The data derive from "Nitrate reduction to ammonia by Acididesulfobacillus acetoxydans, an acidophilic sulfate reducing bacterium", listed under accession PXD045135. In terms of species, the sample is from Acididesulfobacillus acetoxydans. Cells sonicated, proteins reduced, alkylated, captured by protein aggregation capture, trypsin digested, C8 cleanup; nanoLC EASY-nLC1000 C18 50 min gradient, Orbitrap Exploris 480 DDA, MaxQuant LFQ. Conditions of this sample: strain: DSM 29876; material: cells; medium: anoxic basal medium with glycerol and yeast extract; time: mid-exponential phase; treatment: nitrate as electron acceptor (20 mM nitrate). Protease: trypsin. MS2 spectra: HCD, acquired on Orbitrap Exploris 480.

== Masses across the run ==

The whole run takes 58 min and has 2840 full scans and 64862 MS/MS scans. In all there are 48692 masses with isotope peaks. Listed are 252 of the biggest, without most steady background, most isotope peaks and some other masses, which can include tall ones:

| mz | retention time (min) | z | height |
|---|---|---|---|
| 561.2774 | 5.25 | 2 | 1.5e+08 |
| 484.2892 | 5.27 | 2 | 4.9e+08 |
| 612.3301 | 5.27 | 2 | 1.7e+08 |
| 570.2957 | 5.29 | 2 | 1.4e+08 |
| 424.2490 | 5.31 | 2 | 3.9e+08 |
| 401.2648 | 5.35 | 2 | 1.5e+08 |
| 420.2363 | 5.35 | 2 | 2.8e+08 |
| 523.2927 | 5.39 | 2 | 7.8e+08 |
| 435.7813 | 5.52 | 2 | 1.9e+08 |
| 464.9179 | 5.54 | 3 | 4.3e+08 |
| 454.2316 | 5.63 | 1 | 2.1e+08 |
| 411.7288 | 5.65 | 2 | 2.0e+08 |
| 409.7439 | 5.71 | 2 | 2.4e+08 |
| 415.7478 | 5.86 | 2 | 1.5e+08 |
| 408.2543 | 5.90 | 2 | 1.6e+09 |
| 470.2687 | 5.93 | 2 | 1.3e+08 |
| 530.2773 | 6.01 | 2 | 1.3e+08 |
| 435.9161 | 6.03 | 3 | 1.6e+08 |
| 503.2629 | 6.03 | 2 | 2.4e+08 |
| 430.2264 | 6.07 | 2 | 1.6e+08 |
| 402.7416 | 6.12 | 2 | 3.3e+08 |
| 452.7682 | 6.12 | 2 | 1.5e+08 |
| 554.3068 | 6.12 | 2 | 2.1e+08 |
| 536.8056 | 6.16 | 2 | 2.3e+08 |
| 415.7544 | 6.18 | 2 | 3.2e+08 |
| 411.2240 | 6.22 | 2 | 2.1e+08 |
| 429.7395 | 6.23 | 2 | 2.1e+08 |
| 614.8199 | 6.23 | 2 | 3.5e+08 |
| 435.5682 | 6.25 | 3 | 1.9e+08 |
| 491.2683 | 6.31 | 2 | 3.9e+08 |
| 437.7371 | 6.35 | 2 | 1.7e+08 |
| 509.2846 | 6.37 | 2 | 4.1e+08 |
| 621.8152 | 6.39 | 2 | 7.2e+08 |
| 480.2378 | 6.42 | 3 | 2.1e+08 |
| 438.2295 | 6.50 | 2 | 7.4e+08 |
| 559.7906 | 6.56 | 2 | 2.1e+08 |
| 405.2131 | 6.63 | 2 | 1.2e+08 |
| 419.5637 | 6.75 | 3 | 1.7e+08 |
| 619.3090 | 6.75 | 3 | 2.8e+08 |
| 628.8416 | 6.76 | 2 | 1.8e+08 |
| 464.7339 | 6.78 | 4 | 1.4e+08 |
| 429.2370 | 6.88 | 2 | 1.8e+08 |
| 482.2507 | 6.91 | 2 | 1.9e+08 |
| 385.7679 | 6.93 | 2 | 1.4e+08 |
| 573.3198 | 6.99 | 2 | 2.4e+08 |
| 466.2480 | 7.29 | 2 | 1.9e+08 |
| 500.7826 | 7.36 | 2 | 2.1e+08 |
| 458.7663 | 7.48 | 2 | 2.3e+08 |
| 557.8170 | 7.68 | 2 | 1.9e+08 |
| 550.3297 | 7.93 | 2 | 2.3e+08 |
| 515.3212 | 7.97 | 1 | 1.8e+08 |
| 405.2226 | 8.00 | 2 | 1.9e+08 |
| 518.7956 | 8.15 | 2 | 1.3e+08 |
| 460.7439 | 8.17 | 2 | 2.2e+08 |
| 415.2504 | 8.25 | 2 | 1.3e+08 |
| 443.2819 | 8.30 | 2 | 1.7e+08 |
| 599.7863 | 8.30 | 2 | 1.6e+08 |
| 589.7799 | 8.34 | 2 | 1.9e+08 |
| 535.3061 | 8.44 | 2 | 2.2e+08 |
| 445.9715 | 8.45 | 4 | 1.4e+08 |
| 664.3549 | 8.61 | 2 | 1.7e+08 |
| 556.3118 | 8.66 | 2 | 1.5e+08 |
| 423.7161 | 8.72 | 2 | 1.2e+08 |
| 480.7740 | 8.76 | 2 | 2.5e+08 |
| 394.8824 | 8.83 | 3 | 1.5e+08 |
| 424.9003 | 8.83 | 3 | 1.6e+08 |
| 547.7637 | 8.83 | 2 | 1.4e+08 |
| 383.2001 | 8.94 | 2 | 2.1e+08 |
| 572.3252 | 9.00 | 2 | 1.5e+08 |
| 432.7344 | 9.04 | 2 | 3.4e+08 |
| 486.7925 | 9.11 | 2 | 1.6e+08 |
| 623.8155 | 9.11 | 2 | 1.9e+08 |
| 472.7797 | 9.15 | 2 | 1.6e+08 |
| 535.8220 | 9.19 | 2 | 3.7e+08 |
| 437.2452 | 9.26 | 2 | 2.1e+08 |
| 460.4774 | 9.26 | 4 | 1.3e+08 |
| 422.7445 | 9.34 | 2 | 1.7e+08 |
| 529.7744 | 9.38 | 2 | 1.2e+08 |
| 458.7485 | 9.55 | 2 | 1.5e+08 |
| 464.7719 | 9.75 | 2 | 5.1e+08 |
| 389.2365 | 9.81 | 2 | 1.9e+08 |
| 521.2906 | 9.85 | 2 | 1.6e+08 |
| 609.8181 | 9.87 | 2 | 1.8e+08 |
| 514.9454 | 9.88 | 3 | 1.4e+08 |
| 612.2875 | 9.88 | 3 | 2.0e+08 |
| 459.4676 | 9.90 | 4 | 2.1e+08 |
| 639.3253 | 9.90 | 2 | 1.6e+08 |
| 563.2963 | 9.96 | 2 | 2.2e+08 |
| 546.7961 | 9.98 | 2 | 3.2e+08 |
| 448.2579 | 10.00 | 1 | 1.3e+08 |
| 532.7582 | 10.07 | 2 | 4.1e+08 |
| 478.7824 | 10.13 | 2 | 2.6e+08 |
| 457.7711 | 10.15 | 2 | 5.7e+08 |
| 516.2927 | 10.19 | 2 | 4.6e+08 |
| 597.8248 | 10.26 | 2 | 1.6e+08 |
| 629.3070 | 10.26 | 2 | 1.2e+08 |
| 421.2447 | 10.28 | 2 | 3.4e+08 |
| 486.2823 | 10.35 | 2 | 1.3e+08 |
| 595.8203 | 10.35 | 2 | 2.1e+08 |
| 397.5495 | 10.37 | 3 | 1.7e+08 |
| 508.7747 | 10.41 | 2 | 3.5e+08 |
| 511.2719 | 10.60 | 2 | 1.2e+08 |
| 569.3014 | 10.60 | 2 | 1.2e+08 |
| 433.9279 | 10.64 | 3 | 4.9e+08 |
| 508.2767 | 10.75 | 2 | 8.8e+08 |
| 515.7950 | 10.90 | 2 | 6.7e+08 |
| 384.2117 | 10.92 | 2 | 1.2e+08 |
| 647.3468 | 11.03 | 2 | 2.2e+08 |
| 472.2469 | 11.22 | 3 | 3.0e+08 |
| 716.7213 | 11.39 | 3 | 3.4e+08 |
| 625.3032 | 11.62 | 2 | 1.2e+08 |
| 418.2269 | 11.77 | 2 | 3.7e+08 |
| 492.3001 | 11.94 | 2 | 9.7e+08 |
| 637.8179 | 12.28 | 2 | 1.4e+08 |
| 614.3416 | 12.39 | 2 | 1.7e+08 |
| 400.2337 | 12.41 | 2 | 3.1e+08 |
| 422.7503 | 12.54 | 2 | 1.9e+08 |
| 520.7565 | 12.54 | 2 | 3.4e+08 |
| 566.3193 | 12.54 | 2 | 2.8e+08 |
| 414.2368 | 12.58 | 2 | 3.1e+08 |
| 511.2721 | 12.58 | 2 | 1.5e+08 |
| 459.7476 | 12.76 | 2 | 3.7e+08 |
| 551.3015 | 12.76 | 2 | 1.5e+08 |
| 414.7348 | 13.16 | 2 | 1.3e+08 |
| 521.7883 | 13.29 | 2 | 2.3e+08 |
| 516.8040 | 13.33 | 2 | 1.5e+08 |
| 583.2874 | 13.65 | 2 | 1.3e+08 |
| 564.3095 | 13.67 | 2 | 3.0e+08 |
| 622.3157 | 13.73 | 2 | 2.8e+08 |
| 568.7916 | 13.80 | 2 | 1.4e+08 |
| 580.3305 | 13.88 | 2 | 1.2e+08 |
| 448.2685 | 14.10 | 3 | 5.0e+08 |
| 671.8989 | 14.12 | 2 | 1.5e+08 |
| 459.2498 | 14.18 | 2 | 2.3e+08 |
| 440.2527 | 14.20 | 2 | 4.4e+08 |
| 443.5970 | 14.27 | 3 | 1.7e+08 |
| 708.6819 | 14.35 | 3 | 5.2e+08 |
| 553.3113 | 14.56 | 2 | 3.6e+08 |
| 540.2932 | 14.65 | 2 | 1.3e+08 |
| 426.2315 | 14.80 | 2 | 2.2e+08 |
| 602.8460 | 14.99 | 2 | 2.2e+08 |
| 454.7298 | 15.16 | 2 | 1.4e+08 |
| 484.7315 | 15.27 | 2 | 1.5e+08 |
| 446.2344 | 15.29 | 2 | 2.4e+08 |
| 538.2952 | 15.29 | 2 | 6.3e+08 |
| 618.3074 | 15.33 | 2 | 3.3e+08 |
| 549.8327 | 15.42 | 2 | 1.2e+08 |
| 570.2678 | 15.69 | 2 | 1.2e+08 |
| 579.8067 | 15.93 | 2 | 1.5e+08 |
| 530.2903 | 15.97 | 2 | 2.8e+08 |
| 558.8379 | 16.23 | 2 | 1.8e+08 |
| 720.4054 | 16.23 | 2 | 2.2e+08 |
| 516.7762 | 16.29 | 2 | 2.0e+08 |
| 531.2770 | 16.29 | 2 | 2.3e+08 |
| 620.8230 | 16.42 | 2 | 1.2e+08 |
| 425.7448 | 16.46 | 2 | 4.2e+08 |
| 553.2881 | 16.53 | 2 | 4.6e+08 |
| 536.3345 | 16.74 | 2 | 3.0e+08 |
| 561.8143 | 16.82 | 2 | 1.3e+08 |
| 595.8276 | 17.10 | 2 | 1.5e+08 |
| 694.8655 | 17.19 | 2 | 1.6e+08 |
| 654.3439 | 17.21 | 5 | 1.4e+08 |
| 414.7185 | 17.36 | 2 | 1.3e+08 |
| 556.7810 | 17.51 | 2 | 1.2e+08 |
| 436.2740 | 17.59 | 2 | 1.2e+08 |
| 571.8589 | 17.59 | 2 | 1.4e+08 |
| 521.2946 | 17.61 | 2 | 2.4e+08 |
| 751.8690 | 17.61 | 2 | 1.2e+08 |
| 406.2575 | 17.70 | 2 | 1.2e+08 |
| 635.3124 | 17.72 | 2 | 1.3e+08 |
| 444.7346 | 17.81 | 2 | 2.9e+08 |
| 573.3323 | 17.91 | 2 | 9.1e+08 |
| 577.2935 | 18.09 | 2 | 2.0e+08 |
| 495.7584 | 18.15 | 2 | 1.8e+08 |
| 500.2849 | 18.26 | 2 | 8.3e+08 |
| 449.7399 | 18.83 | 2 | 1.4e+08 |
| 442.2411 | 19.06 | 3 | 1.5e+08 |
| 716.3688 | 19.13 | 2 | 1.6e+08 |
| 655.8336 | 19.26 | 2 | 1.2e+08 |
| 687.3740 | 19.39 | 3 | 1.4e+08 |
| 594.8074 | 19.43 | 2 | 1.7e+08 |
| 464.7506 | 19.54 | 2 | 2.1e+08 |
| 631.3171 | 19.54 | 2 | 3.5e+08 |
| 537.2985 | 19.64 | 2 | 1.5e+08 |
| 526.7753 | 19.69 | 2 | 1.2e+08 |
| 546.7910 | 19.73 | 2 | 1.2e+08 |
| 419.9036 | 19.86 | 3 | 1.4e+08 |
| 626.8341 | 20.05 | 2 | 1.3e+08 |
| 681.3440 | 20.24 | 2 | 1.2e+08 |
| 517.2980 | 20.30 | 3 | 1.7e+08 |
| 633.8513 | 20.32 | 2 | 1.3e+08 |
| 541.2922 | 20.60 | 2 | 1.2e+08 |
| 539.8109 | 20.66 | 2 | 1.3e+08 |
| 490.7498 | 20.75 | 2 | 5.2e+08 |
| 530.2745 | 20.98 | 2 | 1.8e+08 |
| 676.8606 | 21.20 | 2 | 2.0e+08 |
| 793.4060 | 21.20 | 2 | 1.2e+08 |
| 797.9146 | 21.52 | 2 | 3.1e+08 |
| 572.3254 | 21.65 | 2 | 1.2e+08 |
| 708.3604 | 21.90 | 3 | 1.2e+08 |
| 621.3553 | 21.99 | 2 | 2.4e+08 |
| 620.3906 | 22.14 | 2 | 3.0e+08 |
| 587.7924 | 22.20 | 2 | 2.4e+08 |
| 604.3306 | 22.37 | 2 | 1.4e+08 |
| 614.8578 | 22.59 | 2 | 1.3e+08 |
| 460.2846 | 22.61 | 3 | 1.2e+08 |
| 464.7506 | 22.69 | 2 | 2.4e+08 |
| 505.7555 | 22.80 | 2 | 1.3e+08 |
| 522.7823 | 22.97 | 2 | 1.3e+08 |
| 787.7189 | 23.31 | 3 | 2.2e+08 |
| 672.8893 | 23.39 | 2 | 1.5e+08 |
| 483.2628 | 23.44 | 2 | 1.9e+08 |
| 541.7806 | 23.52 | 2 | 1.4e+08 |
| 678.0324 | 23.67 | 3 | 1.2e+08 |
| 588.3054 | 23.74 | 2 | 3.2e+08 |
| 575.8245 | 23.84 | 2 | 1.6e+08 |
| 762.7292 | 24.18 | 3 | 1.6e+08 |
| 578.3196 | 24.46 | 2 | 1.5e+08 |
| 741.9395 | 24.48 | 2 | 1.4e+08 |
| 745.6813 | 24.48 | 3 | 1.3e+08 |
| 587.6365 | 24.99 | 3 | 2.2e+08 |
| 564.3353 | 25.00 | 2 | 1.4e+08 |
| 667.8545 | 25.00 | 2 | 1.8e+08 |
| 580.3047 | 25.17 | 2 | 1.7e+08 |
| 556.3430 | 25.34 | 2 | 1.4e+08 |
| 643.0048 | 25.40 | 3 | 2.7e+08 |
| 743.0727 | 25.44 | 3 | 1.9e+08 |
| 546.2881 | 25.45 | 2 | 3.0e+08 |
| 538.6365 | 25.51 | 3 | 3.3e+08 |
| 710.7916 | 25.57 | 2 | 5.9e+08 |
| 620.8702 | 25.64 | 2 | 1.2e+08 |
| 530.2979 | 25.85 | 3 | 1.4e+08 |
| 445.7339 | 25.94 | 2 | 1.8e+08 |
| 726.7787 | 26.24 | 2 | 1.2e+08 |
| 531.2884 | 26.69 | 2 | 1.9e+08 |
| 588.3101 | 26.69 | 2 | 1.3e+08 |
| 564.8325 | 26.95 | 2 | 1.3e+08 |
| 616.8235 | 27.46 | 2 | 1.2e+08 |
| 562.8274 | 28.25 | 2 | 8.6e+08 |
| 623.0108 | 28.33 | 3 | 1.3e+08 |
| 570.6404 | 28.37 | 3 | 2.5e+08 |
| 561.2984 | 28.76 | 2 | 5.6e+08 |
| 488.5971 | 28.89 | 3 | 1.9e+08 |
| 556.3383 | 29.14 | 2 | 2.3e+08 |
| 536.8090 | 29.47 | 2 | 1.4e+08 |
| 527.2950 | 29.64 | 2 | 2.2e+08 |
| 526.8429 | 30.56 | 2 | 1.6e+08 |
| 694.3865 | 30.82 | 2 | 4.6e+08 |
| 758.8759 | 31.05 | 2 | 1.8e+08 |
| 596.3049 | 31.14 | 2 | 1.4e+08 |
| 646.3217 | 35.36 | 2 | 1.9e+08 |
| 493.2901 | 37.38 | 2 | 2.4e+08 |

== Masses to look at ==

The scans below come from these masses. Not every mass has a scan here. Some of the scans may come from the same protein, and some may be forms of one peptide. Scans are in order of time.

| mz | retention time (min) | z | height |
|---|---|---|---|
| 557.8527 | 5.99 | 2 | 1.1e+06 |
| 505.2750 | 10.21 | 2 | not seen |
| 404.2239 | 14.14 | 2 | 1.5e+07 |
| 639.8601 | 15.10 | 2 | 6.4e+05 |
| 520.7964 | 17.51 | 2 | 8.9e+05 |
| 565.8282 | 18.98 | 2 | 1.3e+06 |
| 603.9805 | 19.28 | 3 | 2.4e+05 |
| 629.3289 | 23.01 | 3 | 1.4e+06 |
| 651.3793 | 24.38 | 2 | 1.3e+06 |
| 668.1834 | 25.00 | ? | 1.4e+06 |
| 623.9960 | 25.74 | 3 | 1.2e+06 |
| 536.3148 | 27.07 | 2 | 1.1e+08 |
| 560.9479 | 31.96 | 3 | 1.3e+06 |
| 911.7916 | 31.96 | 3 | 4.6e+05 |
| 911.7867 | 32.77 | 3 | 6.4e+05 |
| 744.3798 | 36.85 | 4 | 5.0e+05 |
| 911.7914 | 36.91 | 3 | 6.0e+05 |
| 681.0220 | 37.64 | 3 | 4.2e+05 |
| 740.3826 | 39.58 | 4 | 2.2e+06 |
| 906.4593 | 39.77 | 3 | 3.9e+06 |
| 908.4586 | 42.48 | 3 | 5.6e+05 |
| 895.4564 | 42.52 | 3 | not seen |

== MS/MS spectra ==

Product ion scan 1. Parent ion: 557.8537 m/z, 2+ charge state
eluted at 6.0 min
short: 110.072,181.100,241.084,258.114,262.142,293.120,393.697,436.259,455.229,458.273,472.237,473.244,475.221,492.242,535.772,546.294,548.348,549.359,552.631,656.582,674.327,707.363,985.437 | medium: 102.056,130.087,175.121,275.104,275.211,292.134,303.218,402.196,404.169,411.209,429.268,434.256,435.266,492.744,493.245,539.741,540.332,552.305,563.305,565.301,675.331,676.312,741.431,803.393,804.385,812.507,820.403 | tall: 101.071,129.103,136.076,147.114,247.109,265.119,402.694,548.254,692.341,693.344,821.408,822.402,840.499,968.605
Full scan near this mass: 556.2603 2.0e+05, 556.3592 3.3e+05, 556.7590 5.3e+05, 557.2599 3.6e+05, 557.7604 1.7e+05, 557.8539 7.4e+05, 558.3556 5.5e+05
Matched peaks: 147.114 (y1 +K), 275.211 (y2 +K), 741.431 (b7), 840.499 (b8 +V), 968.605 (b9 +K), 129.103 (y1-H2O), 130.087 (y1-NH3), 812.507 (y7-NH3), 102.056 (E immonium)
Sequence: TAIREVAVKK - 90%
From: CBS domain protein (DEACI_0430, A0A8S0WVR3)

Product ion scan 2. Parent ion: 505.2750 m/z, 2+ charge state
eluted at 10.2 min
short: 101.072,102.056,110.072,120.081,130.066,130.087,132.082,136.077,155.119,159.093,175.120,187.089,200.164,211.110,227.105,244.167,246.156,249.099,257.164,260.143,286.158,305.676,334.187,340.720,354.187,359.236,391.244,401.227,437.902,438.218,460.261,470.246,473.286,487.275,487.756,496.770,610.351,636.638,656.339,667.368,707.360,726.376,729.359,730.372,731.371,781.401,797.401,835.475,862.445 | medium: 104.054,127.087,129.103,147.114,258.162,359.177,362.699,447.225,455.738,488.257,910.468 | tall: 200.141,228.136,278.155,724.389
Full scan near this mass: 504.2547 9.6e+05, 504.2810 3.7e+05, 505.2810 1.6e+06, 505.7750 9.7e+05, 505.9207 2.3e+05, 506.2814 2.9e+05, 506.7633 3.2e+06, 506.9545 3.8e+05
Matched peaks: 175.120 (y1 +R), 246.156 (y2 +A), 473.286 (y4 +NL), 610.351 (y5 +H), 305.676 (y5++), 667.368 (y6 +G), 334.187 (y6++), 724.389 (y7 +G), 362.699 (y7++), 910.468 (y8 +W), 455.738 (y8++), 286.158 (b2 +VW), 707.360 (y7-NH3), 354.187 (y7-NH3++), 447.225 (y8-NH3++), 258.162 (a2), 110.072 (H immonium), 159.093 (W immonium)
Sequence: VWGGHNLAR - 99%
From: Phosphohexomutase (DEACI_0763, A0A8S0VVT8)

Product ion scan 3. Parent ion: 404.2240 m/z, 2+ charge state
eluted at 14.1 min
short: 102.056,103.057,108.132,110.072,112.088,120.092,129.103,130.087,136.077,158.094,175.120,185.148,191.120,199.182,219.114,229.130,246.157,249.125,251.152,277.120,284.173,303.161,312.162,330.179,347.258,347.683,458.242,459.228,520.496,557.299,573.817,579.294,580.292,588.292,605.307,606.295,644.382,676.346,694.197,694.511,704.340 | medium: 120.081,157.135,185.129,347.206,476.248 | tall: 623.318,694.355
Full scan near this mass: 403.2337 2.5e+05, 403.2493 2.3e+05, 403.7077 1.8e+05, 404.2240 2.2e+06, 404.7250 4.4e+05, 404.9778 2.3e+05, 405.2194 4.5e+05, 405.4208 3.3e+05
Matched peaks: 175.120 (y1 +R), 246.157 (y2 +A), 347.206 (y3 +T), 476.248 (y4 +E), 623.318 (y5 +F), 312.162 (y5++), 694.355 (y6 +A), 347.683 (y6++), 185.129 (b2 +LA), 158.094 (y1-NH3), 229.130 (y2-NH3), 330.179 (y3-NH3), 458.242 (y4-H2O), 605.307 (y5-H2O), 606.295 (y5-NH3), 303.161 (y5-H2O++), 676.346 (y6-H2O), 157.135 (a2), 191.120 (internal-AF-CO), 219.114 (internal-AF), 249.125 (internal-FE-CO), 277.120 (internal-FE), 102.056 (E immonium), 112.088 (R-NH3 immonium), 120.081 (F immonium)
Sequence: LAFETAR - 99%
From: 3-isopropylmalate dehydrogenase (leuB, A0A8S0W8A3)

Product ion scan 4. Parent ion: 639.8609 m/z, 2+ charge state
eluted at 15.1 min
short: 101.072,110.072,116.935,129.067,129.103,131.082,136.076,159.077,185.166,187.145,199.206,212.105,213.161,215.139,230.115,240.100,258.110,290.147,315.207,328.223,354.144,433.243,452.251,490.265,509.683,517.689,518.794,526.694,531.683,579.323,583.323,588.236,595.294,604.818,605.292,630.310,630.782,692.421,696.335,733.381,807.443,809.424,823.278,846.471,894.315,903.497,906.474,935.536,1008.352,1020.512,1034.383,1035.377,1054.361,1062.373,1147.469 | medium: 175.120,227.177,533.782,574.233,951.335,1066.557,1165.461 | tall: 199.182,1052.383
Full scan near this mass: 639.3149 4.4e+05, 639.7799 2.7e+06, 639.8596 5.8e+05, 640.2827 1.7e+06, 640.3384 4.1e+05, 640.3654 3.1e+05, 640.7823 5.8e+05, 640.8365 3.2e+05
Matched peaks: 175.120 (y1 +R), 490.265 (y4 +EVS), 605.292 (y5 +D), 733.381 (y6 +K), 846.471 (y7 +L), 903.497 (y8 +G), 452.251 (y8++), 1066.557 (y9 +Y), 533.782 (y9++), 213.161 (b2 +IV), 433.243 (b4 +YG), 185.166 (a2), 136.076 (Y immonium)
Sequence: IVYGLKDEVSR - 99%
From: Phosphohexomutase (DEACI_0763, A0A8S0VVT8)

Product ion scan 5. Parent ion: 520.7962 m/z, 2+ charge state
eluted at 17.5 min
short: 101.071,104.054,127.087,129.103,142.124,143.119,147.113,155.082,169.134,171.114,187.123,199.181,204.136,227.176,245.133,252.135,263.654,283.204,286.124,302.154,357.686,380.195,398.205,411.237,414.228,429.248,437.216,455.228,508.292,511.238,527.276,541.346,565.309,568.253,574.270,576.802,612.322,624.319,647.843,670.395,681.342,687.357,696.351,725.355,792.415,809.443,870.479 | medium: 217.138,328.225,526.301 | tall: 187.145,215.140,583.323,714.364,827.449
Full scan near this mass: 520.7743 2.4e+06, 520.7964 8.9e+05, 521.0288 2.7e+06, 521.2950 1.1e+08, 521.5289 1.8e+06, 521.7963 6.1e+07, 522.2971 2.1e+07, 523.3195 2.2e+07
Matched peaks: 541.346 (y5), 670.395 (y6 +E), 870.479 (y8 +AE), 171.114 (b2 +GL), 143.119 (a2)
Sequence: GLAEEGVPIR - 90%
From: Uroporphyrinogen decarboxylase (DEACI_0708, A0A8S0W6Q3)
Probable co-eluting peptide: TILMGPPGAGK, 2+, precursor 521.29. Ions: 147.113 (y1), 204.136 (y2), 215.140 (b2), 328.225 (b3), 429.248 (y5), 526.301 (y6), 583.323 (y7), 714.364 (y8), 827.449 (y9)

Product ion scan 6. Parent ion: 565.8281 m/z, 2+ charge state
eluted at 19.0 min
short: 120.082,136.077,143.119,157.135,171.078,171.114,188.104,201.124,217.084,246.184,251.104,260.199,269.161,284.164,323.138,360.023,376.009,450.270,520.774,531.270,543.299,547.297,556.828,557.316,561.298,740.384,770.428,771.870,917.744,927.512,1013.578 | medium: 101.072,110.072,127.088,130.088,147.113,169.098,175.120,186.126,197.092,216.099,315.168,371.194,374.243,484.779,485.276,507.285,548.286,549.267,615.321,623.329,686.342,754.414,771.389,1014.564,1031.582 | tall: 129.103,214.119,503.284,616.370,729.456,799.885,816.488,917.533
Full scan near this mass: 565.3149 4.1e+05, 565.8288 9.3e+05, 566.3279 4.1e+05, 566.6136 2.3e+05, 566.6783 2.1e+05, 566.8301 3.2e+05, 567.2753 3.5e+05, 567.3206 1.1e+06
Matched peaks: 147.113 (y1 +K), 246.184 (y2 +V), 374.243 (y3 +Q), 503.284 (y4 +E), 616.370 (y5 +I), 729.456 (y6 +L), 816.488 (y7 +S), 917.533 (y8 +T), 1031.582 (y9 +N), 214.119 (b2 +VN), 315.168 (b3 +T), 129.103 (y1-H2O), 130.088 (y1-NH3), 485.276 (y4-H2O), 450.270 (y8-H2O++), 1013.578 (y9-H2O), 1014.564 (y9-NH3), 507.285 (y9-H2O++), 197.092 (b2-NH3), 740.384 (b7-NH3), 186.126 (a2), 556.828 (precursor-H2O++), 557.316 (precursor-NH3++), 188.104 (internal-NT-CO), 201.124 (internal-SL), 216.099 (internal-NT), 371.194 (internal-IEQ), 101.072 (Q immonium)
Sequence: VNTSLIEQVK - 99%
From: Hydrogenase assembly chaperone, conserved site (DEACI_0830, A0A8S0W1Z8)

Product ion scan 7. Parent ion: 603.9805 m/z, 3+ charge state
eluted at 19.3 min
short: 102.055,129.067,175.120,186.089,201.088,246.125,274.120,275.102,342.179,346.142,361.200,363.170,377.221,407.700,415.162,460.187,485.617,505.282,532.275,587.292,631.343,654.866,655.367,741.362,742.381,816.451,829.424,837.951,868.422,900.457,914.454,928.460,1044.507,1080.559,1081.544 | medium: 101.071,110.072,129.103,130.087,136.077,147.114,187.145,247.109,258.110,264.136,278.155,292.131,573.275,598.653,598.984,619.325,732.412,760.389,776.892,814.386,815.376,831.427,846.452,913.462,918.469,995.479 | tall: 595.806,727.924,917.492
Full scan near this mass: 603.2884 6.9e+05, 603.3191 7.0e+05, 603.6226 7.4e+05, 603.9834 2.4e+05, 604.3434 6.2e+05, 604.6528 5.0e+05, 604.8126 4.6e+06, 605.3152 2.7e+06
Matched peaks: no assignments
Sequence: unassigned
Several fragments fit a peptide of similar m/z: QYANLNQVMK, 2+, precursor 604.81. Ions: 147.114 (y1), 278.155 (y2), 292.131 (b2), 377.221 (y3), 505.282 (y4), 619.325 (y5), 732.412 (y6), 846.452 (y7), 917.492 (y8)

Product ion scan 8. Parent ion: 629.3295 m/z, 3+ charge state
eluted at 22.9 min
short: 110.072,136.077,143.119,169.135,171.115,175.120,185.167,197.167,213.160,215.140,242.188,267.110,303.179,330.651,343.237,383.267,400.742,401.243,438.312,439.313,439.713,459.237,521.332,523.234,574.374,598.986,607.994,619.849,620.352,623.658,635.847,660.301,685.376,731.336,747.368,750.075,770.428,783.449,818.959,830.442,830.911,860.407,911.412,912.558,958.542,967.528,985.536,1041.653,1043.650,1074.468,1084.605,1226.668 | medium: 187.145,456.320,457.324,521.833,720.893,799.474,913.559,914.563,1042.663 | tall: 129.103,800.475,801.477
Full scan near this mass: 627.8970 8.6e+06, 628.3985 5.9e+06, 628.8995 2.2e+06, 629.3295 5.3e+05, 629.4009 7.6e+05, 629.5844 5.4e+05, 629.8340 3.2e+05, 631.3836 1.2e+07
Matched peaks: 175.120 (y1 +R), 523.234 (y5), 660.301 (y6 +H), 330.651 (y6++), 731.336 (y7 +A), 171.115 (b2 +GL), 985.536 (b9), 1084.605 (b10 +V), 1226.668 (b12 +AA), 459.237 (y5-CH4SO), 967.528 (b9-H2O), 143.119 (a2), 607.994 (precursor-CH4SO+++), 623.658 (precursor-NH3+++), 110.072 (H immonium)
Sequence: GLLERIDTSVAAHSGM(ox)GR - 90%
From: Dinitrogenase iron-molybdenum cofactor (DEACI_4120, A0A8S0Y0M5)
Probable co-eluting peptide: TLKIPEATIIR, 2+, precursor 627.90. Ions: 215.140 (b2), 343.237 (b3), 456.320 (b4), 799.474 (y7), 912.558 (y8)

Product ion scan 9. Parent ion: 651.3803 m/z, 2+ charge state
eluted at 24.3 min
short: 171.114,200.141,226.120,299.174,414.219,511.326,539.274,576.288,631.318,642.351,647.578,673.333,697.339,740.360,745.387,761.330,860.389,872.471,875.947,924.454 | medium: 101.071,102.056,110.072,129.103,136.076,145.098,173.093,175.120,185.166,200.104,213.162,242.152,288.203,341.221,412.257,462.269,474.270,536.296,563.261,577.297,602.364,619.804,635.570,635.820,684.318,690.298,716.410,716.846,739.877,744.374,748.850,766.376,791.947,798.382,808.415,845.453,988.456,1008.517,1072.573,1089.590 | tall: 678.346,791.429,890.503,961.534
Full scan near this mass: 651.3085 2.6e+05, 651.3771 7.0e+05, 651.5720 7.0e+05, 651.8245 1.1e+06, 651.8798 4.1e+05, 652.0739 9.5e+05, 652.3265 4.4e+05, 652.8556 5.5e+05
Matched peaks: 175.120 (y1 +R), 288.203 (y2 +L), 462.269 (y4 +SS), 577.297 (y5 +D), 678.346 (y6 +T), 791.429 (y7 +L), 890.503 (y8 +V), 961.534 (y9 +A), 1089.590 (y10 +Q), 213.162 (b2 +VL), 341.221 (b3 +Q), 412.257 (b4 +A), 511.326 (b5 +V), 1072.573 (y10-NH3), 536.296 (y10-H2O++), 185.166 (a2), 171.114 (internal-AV), 200.104 (internal-QA), 242.152 (internal-LQ), 299.174 (internal-QAV), 101.071 (Q immonium)
Sequence: VLQAVLTDSSLR - 99%
From: 3-isopropylmalate dehydrogenase (leuB, A0A8S0W8A3)
Probable co-eluting peptide: RAGEM(ox)EAVQHLEEVYENKGEIR, 4+, precursor 651.57. Ions: 474.270 (y4), 602.364 (y5), 716.410 (y6), 761.330 (b7), 845.453 (y7), 988.456 (b9), 1008.517 (y8)

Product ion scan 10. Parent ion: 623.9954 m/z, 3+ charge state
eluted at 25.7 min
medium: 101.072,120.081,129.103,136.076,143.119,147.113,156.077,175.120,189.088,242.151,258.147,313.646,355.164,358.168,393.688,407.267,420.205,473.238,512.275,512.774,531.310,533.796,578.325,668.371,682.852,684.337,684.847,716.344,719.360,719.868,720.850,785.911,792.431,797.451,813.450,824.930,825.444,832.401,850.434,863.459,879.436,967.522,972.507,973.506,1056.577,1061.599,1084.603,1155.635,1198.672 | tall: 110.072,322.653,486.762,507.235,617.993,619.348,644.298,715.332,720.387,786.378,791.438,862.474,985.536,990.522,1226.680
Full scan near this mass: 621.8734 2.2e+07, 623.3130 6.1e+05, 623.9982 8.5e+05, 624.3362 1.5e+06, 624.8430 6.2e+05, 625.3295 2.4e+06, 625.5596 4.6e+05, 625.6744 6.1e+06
Against scan 8, the neutral mass is about 16.00 Da lighter. Shared peaks include scan 8's b9, b10, b12 and y1. Moved by the same mass, divided by the ion's charge: scan 8's y5 to 507.235, y6 to 644.298, y6++ to 322.653, y7 to 715.332.
Matched peaks: 175.120 (y1 +R), 420.205 (y4 +GMG), 507.235 (y5 +S), 644.298 (y6 +H), 322.653 (y6++), 715.332 (y7 +A), 358.168 (y7++), 786.378 (y8 +A), 393.688 (y8++), 850.434 (y16++), 797.451 (b7), 985.536 (b9 +TS), 1084.603 (b10 +V), 1155.635 (b11 +A), 578.325 (b11++), 1226.680 (b12 +A), 313.646 (y6-H2O++), 720.850 (y14-NH3++), 967.522 (b9-H2O), 533.796 (b10-H2O++), 143.119 (a2), 617.993 (precursor-H2O+++), 189.088 (internal-TS), 242.151 (internal-VAA), 110.072 (H immonium)
Sequence: GLLERIDTSVAAHSGMGR - 99%
From: Dinitrogenase iron-molybdenum cofactor (DEACI_4120, A0A8S0Y0M5)
Probable co-eluting peptide: SGIQAATPDLFK, 2+, precursor 624.34. Ions: 147.113 (y1), 258.147 (b3), 407.267 (y3), 619.348 (y5), 791.438 (y7), 862.474 (y8)

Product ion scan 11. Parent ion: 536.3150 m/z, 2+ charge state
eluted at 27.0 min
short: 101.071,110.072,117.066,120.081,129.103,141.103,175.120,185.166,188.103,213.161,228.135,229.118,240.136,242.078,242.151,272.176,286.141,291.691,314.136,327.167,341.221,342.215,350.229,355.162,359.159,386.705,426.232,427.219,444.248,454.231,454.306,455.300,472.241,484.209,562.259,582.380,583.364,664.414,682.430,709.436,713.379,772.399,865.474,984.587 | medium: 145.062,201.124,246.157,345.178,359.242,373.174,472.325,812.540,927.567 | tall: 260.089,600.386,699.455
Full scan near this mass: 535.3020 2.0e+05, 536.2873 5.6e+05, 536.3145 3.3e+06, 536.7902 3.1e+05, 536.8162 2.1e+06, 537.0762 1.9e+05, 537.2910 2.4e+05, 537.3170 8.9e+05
Matched peaks: 175.120 (y1 +R), 246.157 (y2 +A), 359.242 (y3 +L), 472.325 (y4 +I), 600.386 (y5 +Q), 699.455 (y6 +V), 350.229 (y6++), 812.540 (y7 +I), 927.567 (y8 +D), 984.587 (y9 +G), 145.062 (b2 +SG), 260.089 (b3 +D), 373.174 (b4 +I), 472.241 (b5 +V), 713.379 (b7 +QI), 342.215 (y3-NH3), 455.300 (y4-NH3), 583.364 (y5-NH3), 682.430 (y6-NH3), 242.078 (b3-H2O), 355.162 (b4-H2O), 454.231 (b5-H2O), 117.066 (a2), 345.178 (a4), 444.248 (a5), 185.166 (internal-IV-CO), 201.124 (internal-DI-CO), 213.161 (internal-IV), 228.135 (internal-VQ), 229.118 (internal-DI), 242.151 (internal-QI), 286.141 (internal-GDI), 341.221 (internal-IVQ), 454.306 (internal-IVQI), 101.071 (Q immonium)
Sequence: SGDIVQILAR - 99%
From: CBS domain protein (DEACI_0430, A0A8S0WVR3)

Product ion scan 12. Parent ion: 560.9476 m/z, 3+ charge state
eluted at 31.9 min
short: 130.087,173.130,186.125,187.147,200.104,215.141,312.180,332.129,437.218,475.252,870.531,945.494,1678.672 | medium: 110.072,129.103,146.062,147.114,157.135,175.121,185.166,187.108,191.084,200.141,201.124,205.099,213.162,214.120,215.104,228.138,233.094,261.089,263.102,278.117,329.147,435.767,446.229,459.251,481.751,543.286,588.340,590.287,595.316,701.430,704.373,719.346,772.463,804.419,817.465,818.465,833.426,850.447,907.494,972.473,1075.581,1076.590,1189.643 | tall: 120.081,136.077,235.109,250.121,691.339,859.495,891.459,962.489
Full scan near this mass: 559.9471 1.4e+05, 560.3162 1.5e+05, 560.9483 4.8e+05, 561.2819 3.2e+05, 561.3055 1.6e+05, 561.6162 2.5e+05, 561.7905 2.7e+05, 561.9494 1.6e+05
Matched peaks: 175.121 (y1 +R), 312.180 (y2 +H), 459.251 (y3 +F), 590.287 (y4 +M), 691.339 (y5 +T), 804.419 (y6 +L), 891.459 (y7 +S), 446.229 (y7++), 962.489 (y8 +A), 481.751 (y8++), 1075.581 (y9 +I), 595.316 (y10++ +N), 278.117 (b2 +NY), 719.346 (b6), 261.089 (b2-NH3), 250.121 (a2), 173.130 (internal-SL-CO), 186.125 (internal-VN-CO), 187.108 (internal-DV-CO), 187.147 (internal-LT-CO), 200.141 (internal-NI-CO), 201.124 (internal-SL), 214.120 (internal-VN), 215.104 (internal-DV), 215.141 (internal-LT), 228.138 (internal-NI), 329.147 (internal-DVN), 110.072 (H immonium), 120.081 (F immonium), 136.077 (Y immonium)
Sequence: NYDVNIASLTMFHR - 99%
From: CBS domain protein (DEACI_0430, A0A8S0WVR3)

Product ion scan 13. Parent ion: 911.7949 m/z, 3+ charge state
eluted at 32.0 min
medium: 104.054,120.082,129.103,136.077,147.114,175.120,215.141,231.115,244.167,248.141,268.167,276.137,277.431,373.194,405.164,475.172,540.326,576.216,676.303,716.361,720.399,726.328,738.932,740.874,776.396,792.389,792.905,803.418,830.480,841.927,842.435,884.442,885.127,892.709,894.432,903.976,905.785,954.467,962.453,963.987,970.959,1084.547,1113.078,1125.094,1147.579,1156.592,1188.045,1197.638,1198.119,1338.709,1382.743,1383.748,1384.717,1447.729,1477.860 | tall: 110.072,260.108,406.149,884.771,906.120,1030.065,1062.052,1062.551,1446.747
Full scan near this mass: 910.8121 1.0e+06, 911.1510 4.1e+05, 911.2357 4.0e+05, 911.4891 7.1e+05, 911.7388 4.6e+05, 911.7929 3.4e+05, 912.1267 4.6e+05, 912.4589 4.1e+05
Matched peaks: 175.120 (y1 +R), 720.399 (y6), 1446.747 (y13), 792.389 (y14++ +H), 841.927 (y15++ +V), 963.987 (y17++ +IM), 1062.052 (y19++ +PV), 276.137 (b2 +QF), 1147.579 (y21-NH3++), 405.164 (b3-H2O), 406.149 (b3-NH3), 248.141 (a2), 905.785 (precursor-H2O+++), 906.120 (precursor-NH3+++), 104.054 (M immonium), 110.072 (H immonium), 120.082 (F immonium), 842.435 (y15++ iso1), 1062.551 (y19++ iso1)
Sequence: QFM(ox)STPVIMVHPNDTIADTIALM(ox)R - 90%
From: CBS domain protein (DEACI_0430, A0A8S0WVR3)

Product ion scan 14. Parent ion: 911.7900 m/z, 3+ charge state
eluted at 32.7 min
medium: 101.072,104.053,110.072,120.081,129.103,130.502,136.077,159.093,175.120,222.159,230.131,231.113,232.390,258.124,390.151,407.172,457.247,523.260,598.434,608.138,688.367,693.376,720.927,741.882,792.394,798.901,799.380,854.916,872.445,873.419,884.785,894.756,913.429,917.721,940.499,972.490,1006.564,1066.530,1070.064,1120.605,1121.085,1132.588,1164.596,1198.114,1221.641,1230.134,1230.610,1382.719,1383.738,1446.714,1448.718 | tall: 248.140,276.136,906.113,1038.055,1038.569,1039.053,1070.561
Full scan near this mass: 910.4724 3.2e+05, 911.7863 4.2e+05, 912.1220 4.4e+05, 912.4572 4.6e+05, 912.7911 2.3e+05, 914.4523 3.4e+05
Same precursor as scan 13. A modification may sit on another residue here, which would move the fragments between the two sites. Recurring here: that scan's b2, y1 and y14++.
Matched peaks: 175.120 (y1 +R), 1120.605 (y10), 1446.714 (y13 +PND), 792.394 (y14++ +H), 1070.064 (y19++), 276.136 (b2 +QF), 407.172 (b3 +M), 1038.055 (y19-CH4SO++), 258.124 (b2-H2O), 390.151 (b3-NH3), 101.072 (a1), 248.140 (a2), 906.113 (precursor-NH3+++), 457.247 (internal-PVIM(ox)), 693.376 (internal-PVIM(ox)VH), 104.053 (M immonium), 110.072 (H immonium), 120.081 (F immonium)
Sequence: QFMSTPVIM(ox)VHPNDTIADTIALM(ox)R - 90%
From: CBS domain protein (DEACI_0430, A0A8S0WVR3)

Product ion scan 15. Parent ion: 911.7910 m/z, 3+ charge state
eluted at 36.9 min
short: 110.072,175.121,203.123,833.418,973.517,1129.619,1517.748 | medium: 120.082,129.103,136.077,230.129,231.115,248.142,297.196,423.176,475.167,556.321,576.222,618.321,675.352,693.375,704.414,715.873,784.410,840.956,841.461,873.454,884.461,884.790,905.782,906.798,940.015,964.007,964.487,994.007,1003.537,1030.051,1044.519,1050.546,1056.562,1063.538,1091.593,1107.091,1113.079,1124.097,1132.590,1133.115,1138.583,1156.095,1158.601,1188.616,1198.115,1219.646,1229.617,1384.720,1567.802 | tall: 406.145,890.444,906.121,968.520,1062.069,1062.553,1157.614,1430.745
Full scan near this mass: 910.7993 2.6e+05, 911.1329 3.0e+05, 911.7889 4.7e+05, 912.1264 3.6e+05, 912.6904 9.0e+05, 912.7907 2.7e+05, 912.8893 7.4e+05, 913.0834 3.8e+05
Same precursor as scan 13, but 5 min later. A modification may sit on another residue here, which would move the fragments between the two sites. Shared peaks include scan 13's y1, y17++ and y19++.
Matched peaks: 175.121 (y1 +R), 704.414 (y6), 1219.646 (y11), 1430.745 (y13 +PN), 715.873 (y13++), 1567.802 (y14 +H), 784.410 (y14++), 964.007 (y17++ +IM(ox)V), 1062.069 (y19++ +PV), 1156.095 (y21++ +ST), 1229.617 (y22++ +M(ox)), 423.176 (b3 +QFM(ox)), 873.454 (y8-NH3), 1124.097 (y21-CH4SO++), 406.145 (b3-NH3), 248.142 (a2), 905.782 (precursor-H2O+++), 906.121 (precursor-NH3+++), 556.321 (internal-PVIM(ox)V), 110.072 (H immonium), 120.082 (F immonium)
Sequence: QFM(ox)STPVIM(ox)VHPNDTIADTIALMR - 90%
From: CBS domain protein (DEACI_0430, A0A8S0WVR3)

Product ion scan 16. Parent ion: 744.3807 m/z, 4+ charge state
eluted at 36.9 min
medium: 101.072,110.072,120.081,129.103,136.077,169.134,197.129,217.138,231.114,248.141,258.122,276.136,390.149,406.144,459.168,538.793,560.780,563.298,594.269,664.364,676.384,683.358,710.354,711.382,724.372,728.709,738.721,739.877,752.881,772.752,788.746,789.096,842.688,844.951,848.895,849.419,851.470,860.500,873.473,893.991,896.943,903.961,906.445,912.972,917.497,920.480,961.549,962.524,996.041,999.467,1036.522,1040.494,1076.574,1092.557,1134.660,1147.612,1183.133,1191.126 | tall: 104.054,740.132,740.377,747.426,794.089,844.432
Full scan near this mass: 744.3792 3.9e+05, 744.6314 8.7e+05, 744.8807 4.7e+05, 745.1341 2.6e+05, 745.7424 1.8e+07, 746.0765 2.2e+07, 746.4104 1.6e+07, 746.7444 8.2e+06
Relative to scan 13, the neutral mass is about 241.13 Da heavier. Recurring here: scan 13's b2. Moved by the same mass, divided by the ion's charge: that scan's y6 to 961.549 (y8 here), y14++ to 912.972 (y16++ here).
Matched peaks: 563.298 (y4), 676.384 (y5 +L), 747.426 (y6 +A), 860.500 (y7 +I), 961.549 (y8 +T), 1076.574 (y9 +D), 538.793 (y9++), 1147.612 (y10 +A), 844.432 (y15++), 912.972 (y16++ +H), 1092.557 (y19++ +IM(ox)V), 728.709 (y19+++), 794.089 (y21+++ +PV), 276.136 (b2 +QF), 129.103 (y1-H2O), 903.961 (y16-H2O++), 258.122 (b2-H2O), 390.149 (b3-NH3), 848.895 (b15-H2O++), 101.072 (a1), 248.141 (a2), 739.877 (precursor-H2O++++), 740.132 (precursor-NH3++++), 169.134 (internal-PV-CO), 197.129 (internal-PV), 104.054 (M immonium), 110.072 (H immonium), 120.081 (F immonium), 740.377 (precursor-NH3++++ iso1)
Sequence: QFMSTPVIM(ox)VHPNDTIADTIALMREK - 80%; else QFM(ox)STPVIMVHPNDTIADTIALMREK - 10%
From: CBS domain protein (DEACI_0430, A0A8S0WVR3)

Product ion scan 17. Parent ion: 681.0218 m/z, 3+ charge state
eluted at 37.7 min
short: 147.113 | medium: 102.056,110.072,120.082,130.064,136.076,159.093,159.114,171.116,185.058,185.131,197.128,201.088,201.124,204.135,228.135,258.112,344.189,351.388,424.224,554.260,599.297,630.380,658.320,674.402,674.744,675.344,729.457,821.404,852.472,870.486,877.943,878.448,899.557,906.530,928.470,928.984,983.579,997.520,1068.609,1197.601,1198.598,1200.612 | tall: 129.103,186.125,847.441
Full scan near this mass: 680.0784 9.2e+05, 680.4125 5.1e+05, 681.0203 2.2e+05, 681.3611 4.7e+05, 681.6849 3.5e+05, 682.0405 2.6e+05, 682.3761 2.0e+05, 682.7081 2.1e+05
Matched peaks: 147.113 (y1 +K), 204.135 (y2 +G), 997.520 (y8), 1197.601 (y10 +AE), 599.297 (y10++), 821.404 (y14++), 877.943 (y15++ +L), 928.470 (y16++ +T), 186.125 (b2 +GK), 129.103 (y1-H2O), 675.344 (precursor-NH3+++), 102.056 (E immonium), 136.076 (Y immonium), 878.448 (y15++ iso1), 1198.598 (y10 iso1)
Sequence: GKTLAELMAEYKEELMGK - 90%
From: Phosphohexomutase (DEACI_0763, A0A8S0VVT8)

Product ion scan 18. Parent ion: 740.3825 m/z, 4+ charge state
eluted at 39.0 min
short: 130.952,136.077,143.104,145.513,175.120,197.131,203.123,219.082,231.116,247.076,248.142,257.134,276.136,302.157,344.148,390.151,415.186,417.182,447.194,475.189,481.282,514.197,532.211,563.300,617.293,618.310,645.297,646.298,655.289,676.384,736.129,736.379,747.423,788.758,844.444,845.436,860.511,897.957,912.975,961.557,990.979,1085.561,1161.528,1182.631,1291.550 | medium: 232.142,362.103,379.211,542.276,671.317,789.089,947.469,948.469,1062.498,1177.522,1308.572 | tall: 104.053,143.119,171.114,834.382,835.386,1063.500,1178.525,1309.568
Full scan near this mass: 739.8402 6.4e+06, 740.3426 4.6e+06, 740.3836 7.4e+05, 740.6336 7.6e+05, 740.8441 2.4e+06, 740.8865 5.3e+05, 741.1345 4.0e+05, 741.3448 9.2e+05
Matched peaks: 563.300 (y4), 676.384 (y5 +L), 747.423 (y6 +A), 860.511 (y7 +I), 961.557 (y8 +T), 481.282 (y8++), 844.444 (y15++), 912.975 (y16++ +H), 1182.631 (y21++), 788.758 (y21+++), 276.136 (b2 +QF), 390.151 (b3-NH3), 990.979 (b18-NH3++), 248.142 (a2), 736.129 (precursor-NH3++++), 104.053 (M immonium), 736.379 (precursor-NH3++++ iso1), 789.089 (y21+++ iso1)
Sequence: QFMSTPVIMVHPNDTIADTIALMREK - 90%
From: CBS domain protein (DEACI_0430, A0A8S0WVR3)
Probable co-eluting peptide: AVMDDLYEYFGR, 2+, precursor 739.84. Ions: 171.114 (b2), 175.120 (y1), 232.142 (y2), 302.157 (b3), 379.211 (y3), 417.182 (b4), 532.211 (b5), 542.276 (y4), 645.297 (b6), 671.317 (y5), 834.382 (y6), 947.469 (y7), 1062.498 (y8), 1177.522 (y9), 1308.572 (y10)

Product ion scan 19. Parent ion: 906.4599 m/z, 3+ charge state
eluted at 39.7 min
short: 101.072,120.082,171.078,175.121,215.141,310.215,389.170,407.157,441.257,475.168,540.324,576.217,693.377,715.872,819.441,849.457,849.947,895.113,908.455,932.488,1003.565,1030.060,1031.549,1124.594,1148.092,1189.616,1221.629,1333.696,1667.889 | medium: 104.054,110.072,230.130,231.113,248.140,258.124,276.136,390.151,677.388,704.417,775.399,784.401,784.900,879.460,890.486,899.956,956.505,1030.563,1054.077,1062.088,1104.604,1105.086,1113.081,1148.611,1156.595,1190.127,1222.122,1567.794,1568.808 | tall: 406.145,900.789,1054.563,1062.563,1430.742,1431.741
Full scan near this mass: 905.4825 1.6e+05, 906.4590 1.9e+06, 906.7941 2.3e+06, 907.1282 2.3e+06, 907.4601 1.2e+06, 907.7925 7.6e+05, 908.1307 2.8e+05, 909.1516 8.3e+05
Compared with scan 14, this peptide measures about 15.99 Da lighter. Recurring here: scan 14's b2 and y1. Shifted by that mass, divided by the ion's charge: that scan's y10 to 1104.604, y13 to 1430.742, y14++ to 784.401.
Matched peaks: 175.121 (y1 +R), 704.417 (y6), 819.441 (y7 +D), 890.486 (y8 +A), 1003.565 (y9 +I), 1104.604 (y10 +T), 1333.696 (y12 +ND), 1430.742 (y13 +P), 715.872 (y13++), 1567.794 (y14 +H), 784.401 (y14++), 1054.077 (y19++), 1148.092 (y21++ +ST), 1221.629 (y22++ +M(ox)), 276.136 (b2 +QF), 775.399 (y14-H2O++), 1189.616 (y22-CH4SO++), 258.124 (b2-H2O), 406.145 (b3-NH3), 101.072 (a1), 248.140 (a2), 900.789 (precursor-NH3+++), 310.215 (internal-PVI), 441.257 (internal-PVIM), 540.324 (internal-PVIMV), 677.388 (internal-PVIMVH), 104.054 (M immonium), 110.072 (H immonium), 120.082 (F immonium), 784.900 (y14++ iso1), 1431.741 (y13 iso1), 1568.808 (y14 iso1)
Sequence: QFM(ox)STPVIMVHPNDTIADTIALMR - 70%; else QFMSTPVIM(ox)VHPNDTIADTIALMR - 20%
From: CBS domain protein (DEACI_0430, A0A8S0WVR3)

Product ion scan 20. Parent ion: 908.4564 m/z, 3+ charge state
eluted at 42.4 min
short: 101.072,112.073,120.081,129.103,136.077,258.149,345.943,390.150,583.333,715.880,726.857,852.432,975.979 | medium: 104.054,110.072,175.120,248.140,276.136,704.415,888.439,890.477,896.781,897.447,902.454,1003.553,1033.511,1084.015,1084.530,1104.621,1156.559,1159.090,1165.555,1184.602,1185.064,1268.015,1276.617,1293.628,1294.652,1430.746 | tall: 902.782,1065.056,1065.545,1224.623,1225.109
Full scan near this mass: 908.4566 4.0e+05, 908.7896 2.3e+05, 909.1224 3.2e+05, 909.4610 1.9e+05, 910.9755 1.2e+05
Matched peaks: no assignments
Sequence: no reliable match

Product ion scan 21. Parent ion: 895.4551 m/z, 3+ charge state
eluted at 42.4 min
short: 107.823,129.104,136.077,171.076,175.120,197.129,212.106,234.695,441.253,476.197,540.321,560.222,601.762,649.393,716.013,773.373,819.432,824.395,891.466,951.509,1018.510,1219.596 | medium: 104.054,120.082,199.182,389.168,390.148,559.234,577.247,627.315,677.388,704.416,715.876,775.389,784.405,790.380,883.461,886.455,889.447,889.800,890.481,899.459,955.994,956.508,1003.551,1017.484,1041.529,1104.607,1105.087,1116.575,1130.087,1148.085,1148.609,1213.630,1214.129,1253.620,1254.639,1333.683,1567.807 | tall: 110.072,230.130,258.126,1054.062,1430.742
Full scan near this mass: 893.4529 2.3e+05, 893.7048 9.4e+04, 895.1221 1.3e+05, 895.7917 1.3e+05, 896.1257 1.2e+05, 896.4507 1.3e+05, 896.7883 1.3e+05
Compared with scan 15, this peptide measures about 49.01 Da lighter. The peaks in common include that scan's y1, y6, y13, y13++, y14 and y14++.
Matched peaks: 175.120 (y1 +R), 704.416 (y6), 819.432 (y7 +D), 890.481 (y8 +A), 1003.551 (y9 +I), 1104.607 (y10 +T), 1333.683 (y12 +ND), 1430.742 (y13 +P), 715.876 (y13++), 1567.807 (y14 +H), 784.405 (y14++), 899.459 (y16++ +MV), 955.994 (y17++ +I), 1054.062 (y19++ +PV), 1148.085 (y21++ +ST), 1213.630 (y22++ +M), 390.148 (b3 +(pyro)-QFM), 775.389 (y14-H2O++), 560.222 (b5-H2O), 889.447 (precursor-H2O+++), 197.129 (internal-PV), 212.106 (internal-PN), 441.253 (internal-PVIM), 540.321 (internal-PVIMV), 677.388 (internal-PVIMVH), 104.054 (M immonium), 110.072 (H immonium), 120.082 (F immonium), 1214.129 (y22++ iso1)
Sequence: (pyro)-QFMSTPVIMVHPNDTIADTIALMR - 99%
From: CBS domain protein (DEACI_0430, A0A8S0WVR3)

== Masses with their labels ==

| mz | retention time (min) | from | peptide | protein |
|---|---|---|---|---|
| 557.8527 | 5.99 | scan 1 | TAIREVAVKK | CBS domain protein (A0A8S0WVR3) |
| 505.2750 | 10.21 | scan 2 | VWGGHNLAR | Phosphohexomutase (A0A8S0VVT8) |
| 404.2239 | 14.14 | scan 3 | LAFETAR | leuB |
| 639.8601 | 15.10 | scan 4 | IVYGLKDEVSR | Phosphohexomutase (A0A8S0VVT8) |
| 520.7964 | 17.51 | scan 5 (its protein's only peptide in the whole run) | GLAEEGVPIR | Uroporphyrinogen decarboxylase (A0A8S0W6Q3) (rests on one peptide) |
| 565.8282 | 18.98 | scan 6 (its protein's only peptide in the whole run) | VNTSLIEQVK | Hydrogenase assembly chaperone, conserved site (A0A8S0W1Z8) (rests on one peptide) |
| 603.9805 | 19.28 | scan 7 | unassigned | - |
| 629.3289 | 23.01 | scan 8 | GLLERIDTSVAAHSGM(ox)GR | Dinitrogenase iron-molybdenum cofactor (A0A8S0Y0M5) |
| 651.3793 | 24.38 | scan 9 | VLQAVLTDSSLR | leuB |
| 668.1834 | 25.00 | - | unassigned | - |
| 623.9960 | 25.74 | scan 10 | GLLERIDTSVAAHSGMGR | Dinitrogenase iron-molybdenum cofactor (A0A8S0Y0M5) |
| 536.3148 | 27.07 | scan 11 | SGDIVQILAR | CBS domain protein (A0A8S0WVR3) |
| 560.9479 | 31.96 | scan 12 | NYDVNIASLTMFHR | CBS domain protein (A0A8S0WVR3) |
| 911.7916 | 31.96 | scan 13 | QFM(ox)STPVIMVHPNDTIADTIALM(ox)R | CBS domain protein (A0A8S0WVR3) |
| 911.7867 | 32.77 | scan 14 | QFMSTPVIM(ox)VHPNDTIADTIALM(ox)R | CBS domain protein (A0A8S0WVR3) |
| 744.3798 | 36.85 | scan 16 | QFMSTPVIM(ox)VHPNDTIADTIALMREK (site uncertain) | CBS domain protein (A0A8S0WVR3) |
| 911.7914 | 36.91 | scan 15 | QFM(ox)STPVIM(ox)VHPNDTIADTIALMR | CBS domain protein (A0A8S0WVR3) |
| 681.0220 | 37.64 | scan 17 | GKTLAELMAEYKEELMGK | Phosphohexomutase (A0A8S0VVT8) |
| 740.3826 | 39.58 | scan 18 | QFMSTPVIMVHPNDTIADTIALMREK | CBS domain protein (A0A8S0WVR3) |
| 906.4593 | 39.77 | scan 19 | QFM(ox)STPVIMVHPNDTIADTIALMR (site uncertain) | CBS domain protein (A0A8S0WVR3) |
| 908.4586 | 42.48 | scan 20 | unassigned | - |
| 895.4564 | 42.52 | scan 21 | (pyro)-QFMSTPVIMVHPNDTIADTIALMR | CBS domain protein (A0A8S0WVR3) |

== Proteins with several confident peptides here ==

- Scans 1, 11, 12, 13, 14, 15, 16, 18, 19 and 21: 5 peptides of CBS domain protein (DEACI_0430, A0A8S0WVR3). These scans cover residues 5-30, 75-84 and 163-186 of its 207 residues.
- Scans 2, 4 and 17: 3 peptides of Phosphohexomutase (DEACI_0763, A0A8S0VVT8). These scans cover residues 14-22, 56-73 and 129-139 of its 307 residues.
- Scans 3 and 9: 2 peptides of 3-isopropylmalate dehydrogenase (leuB, A0A8S0W8A3). These scans cover residues 23-34 and 171-177 of its 354 residues.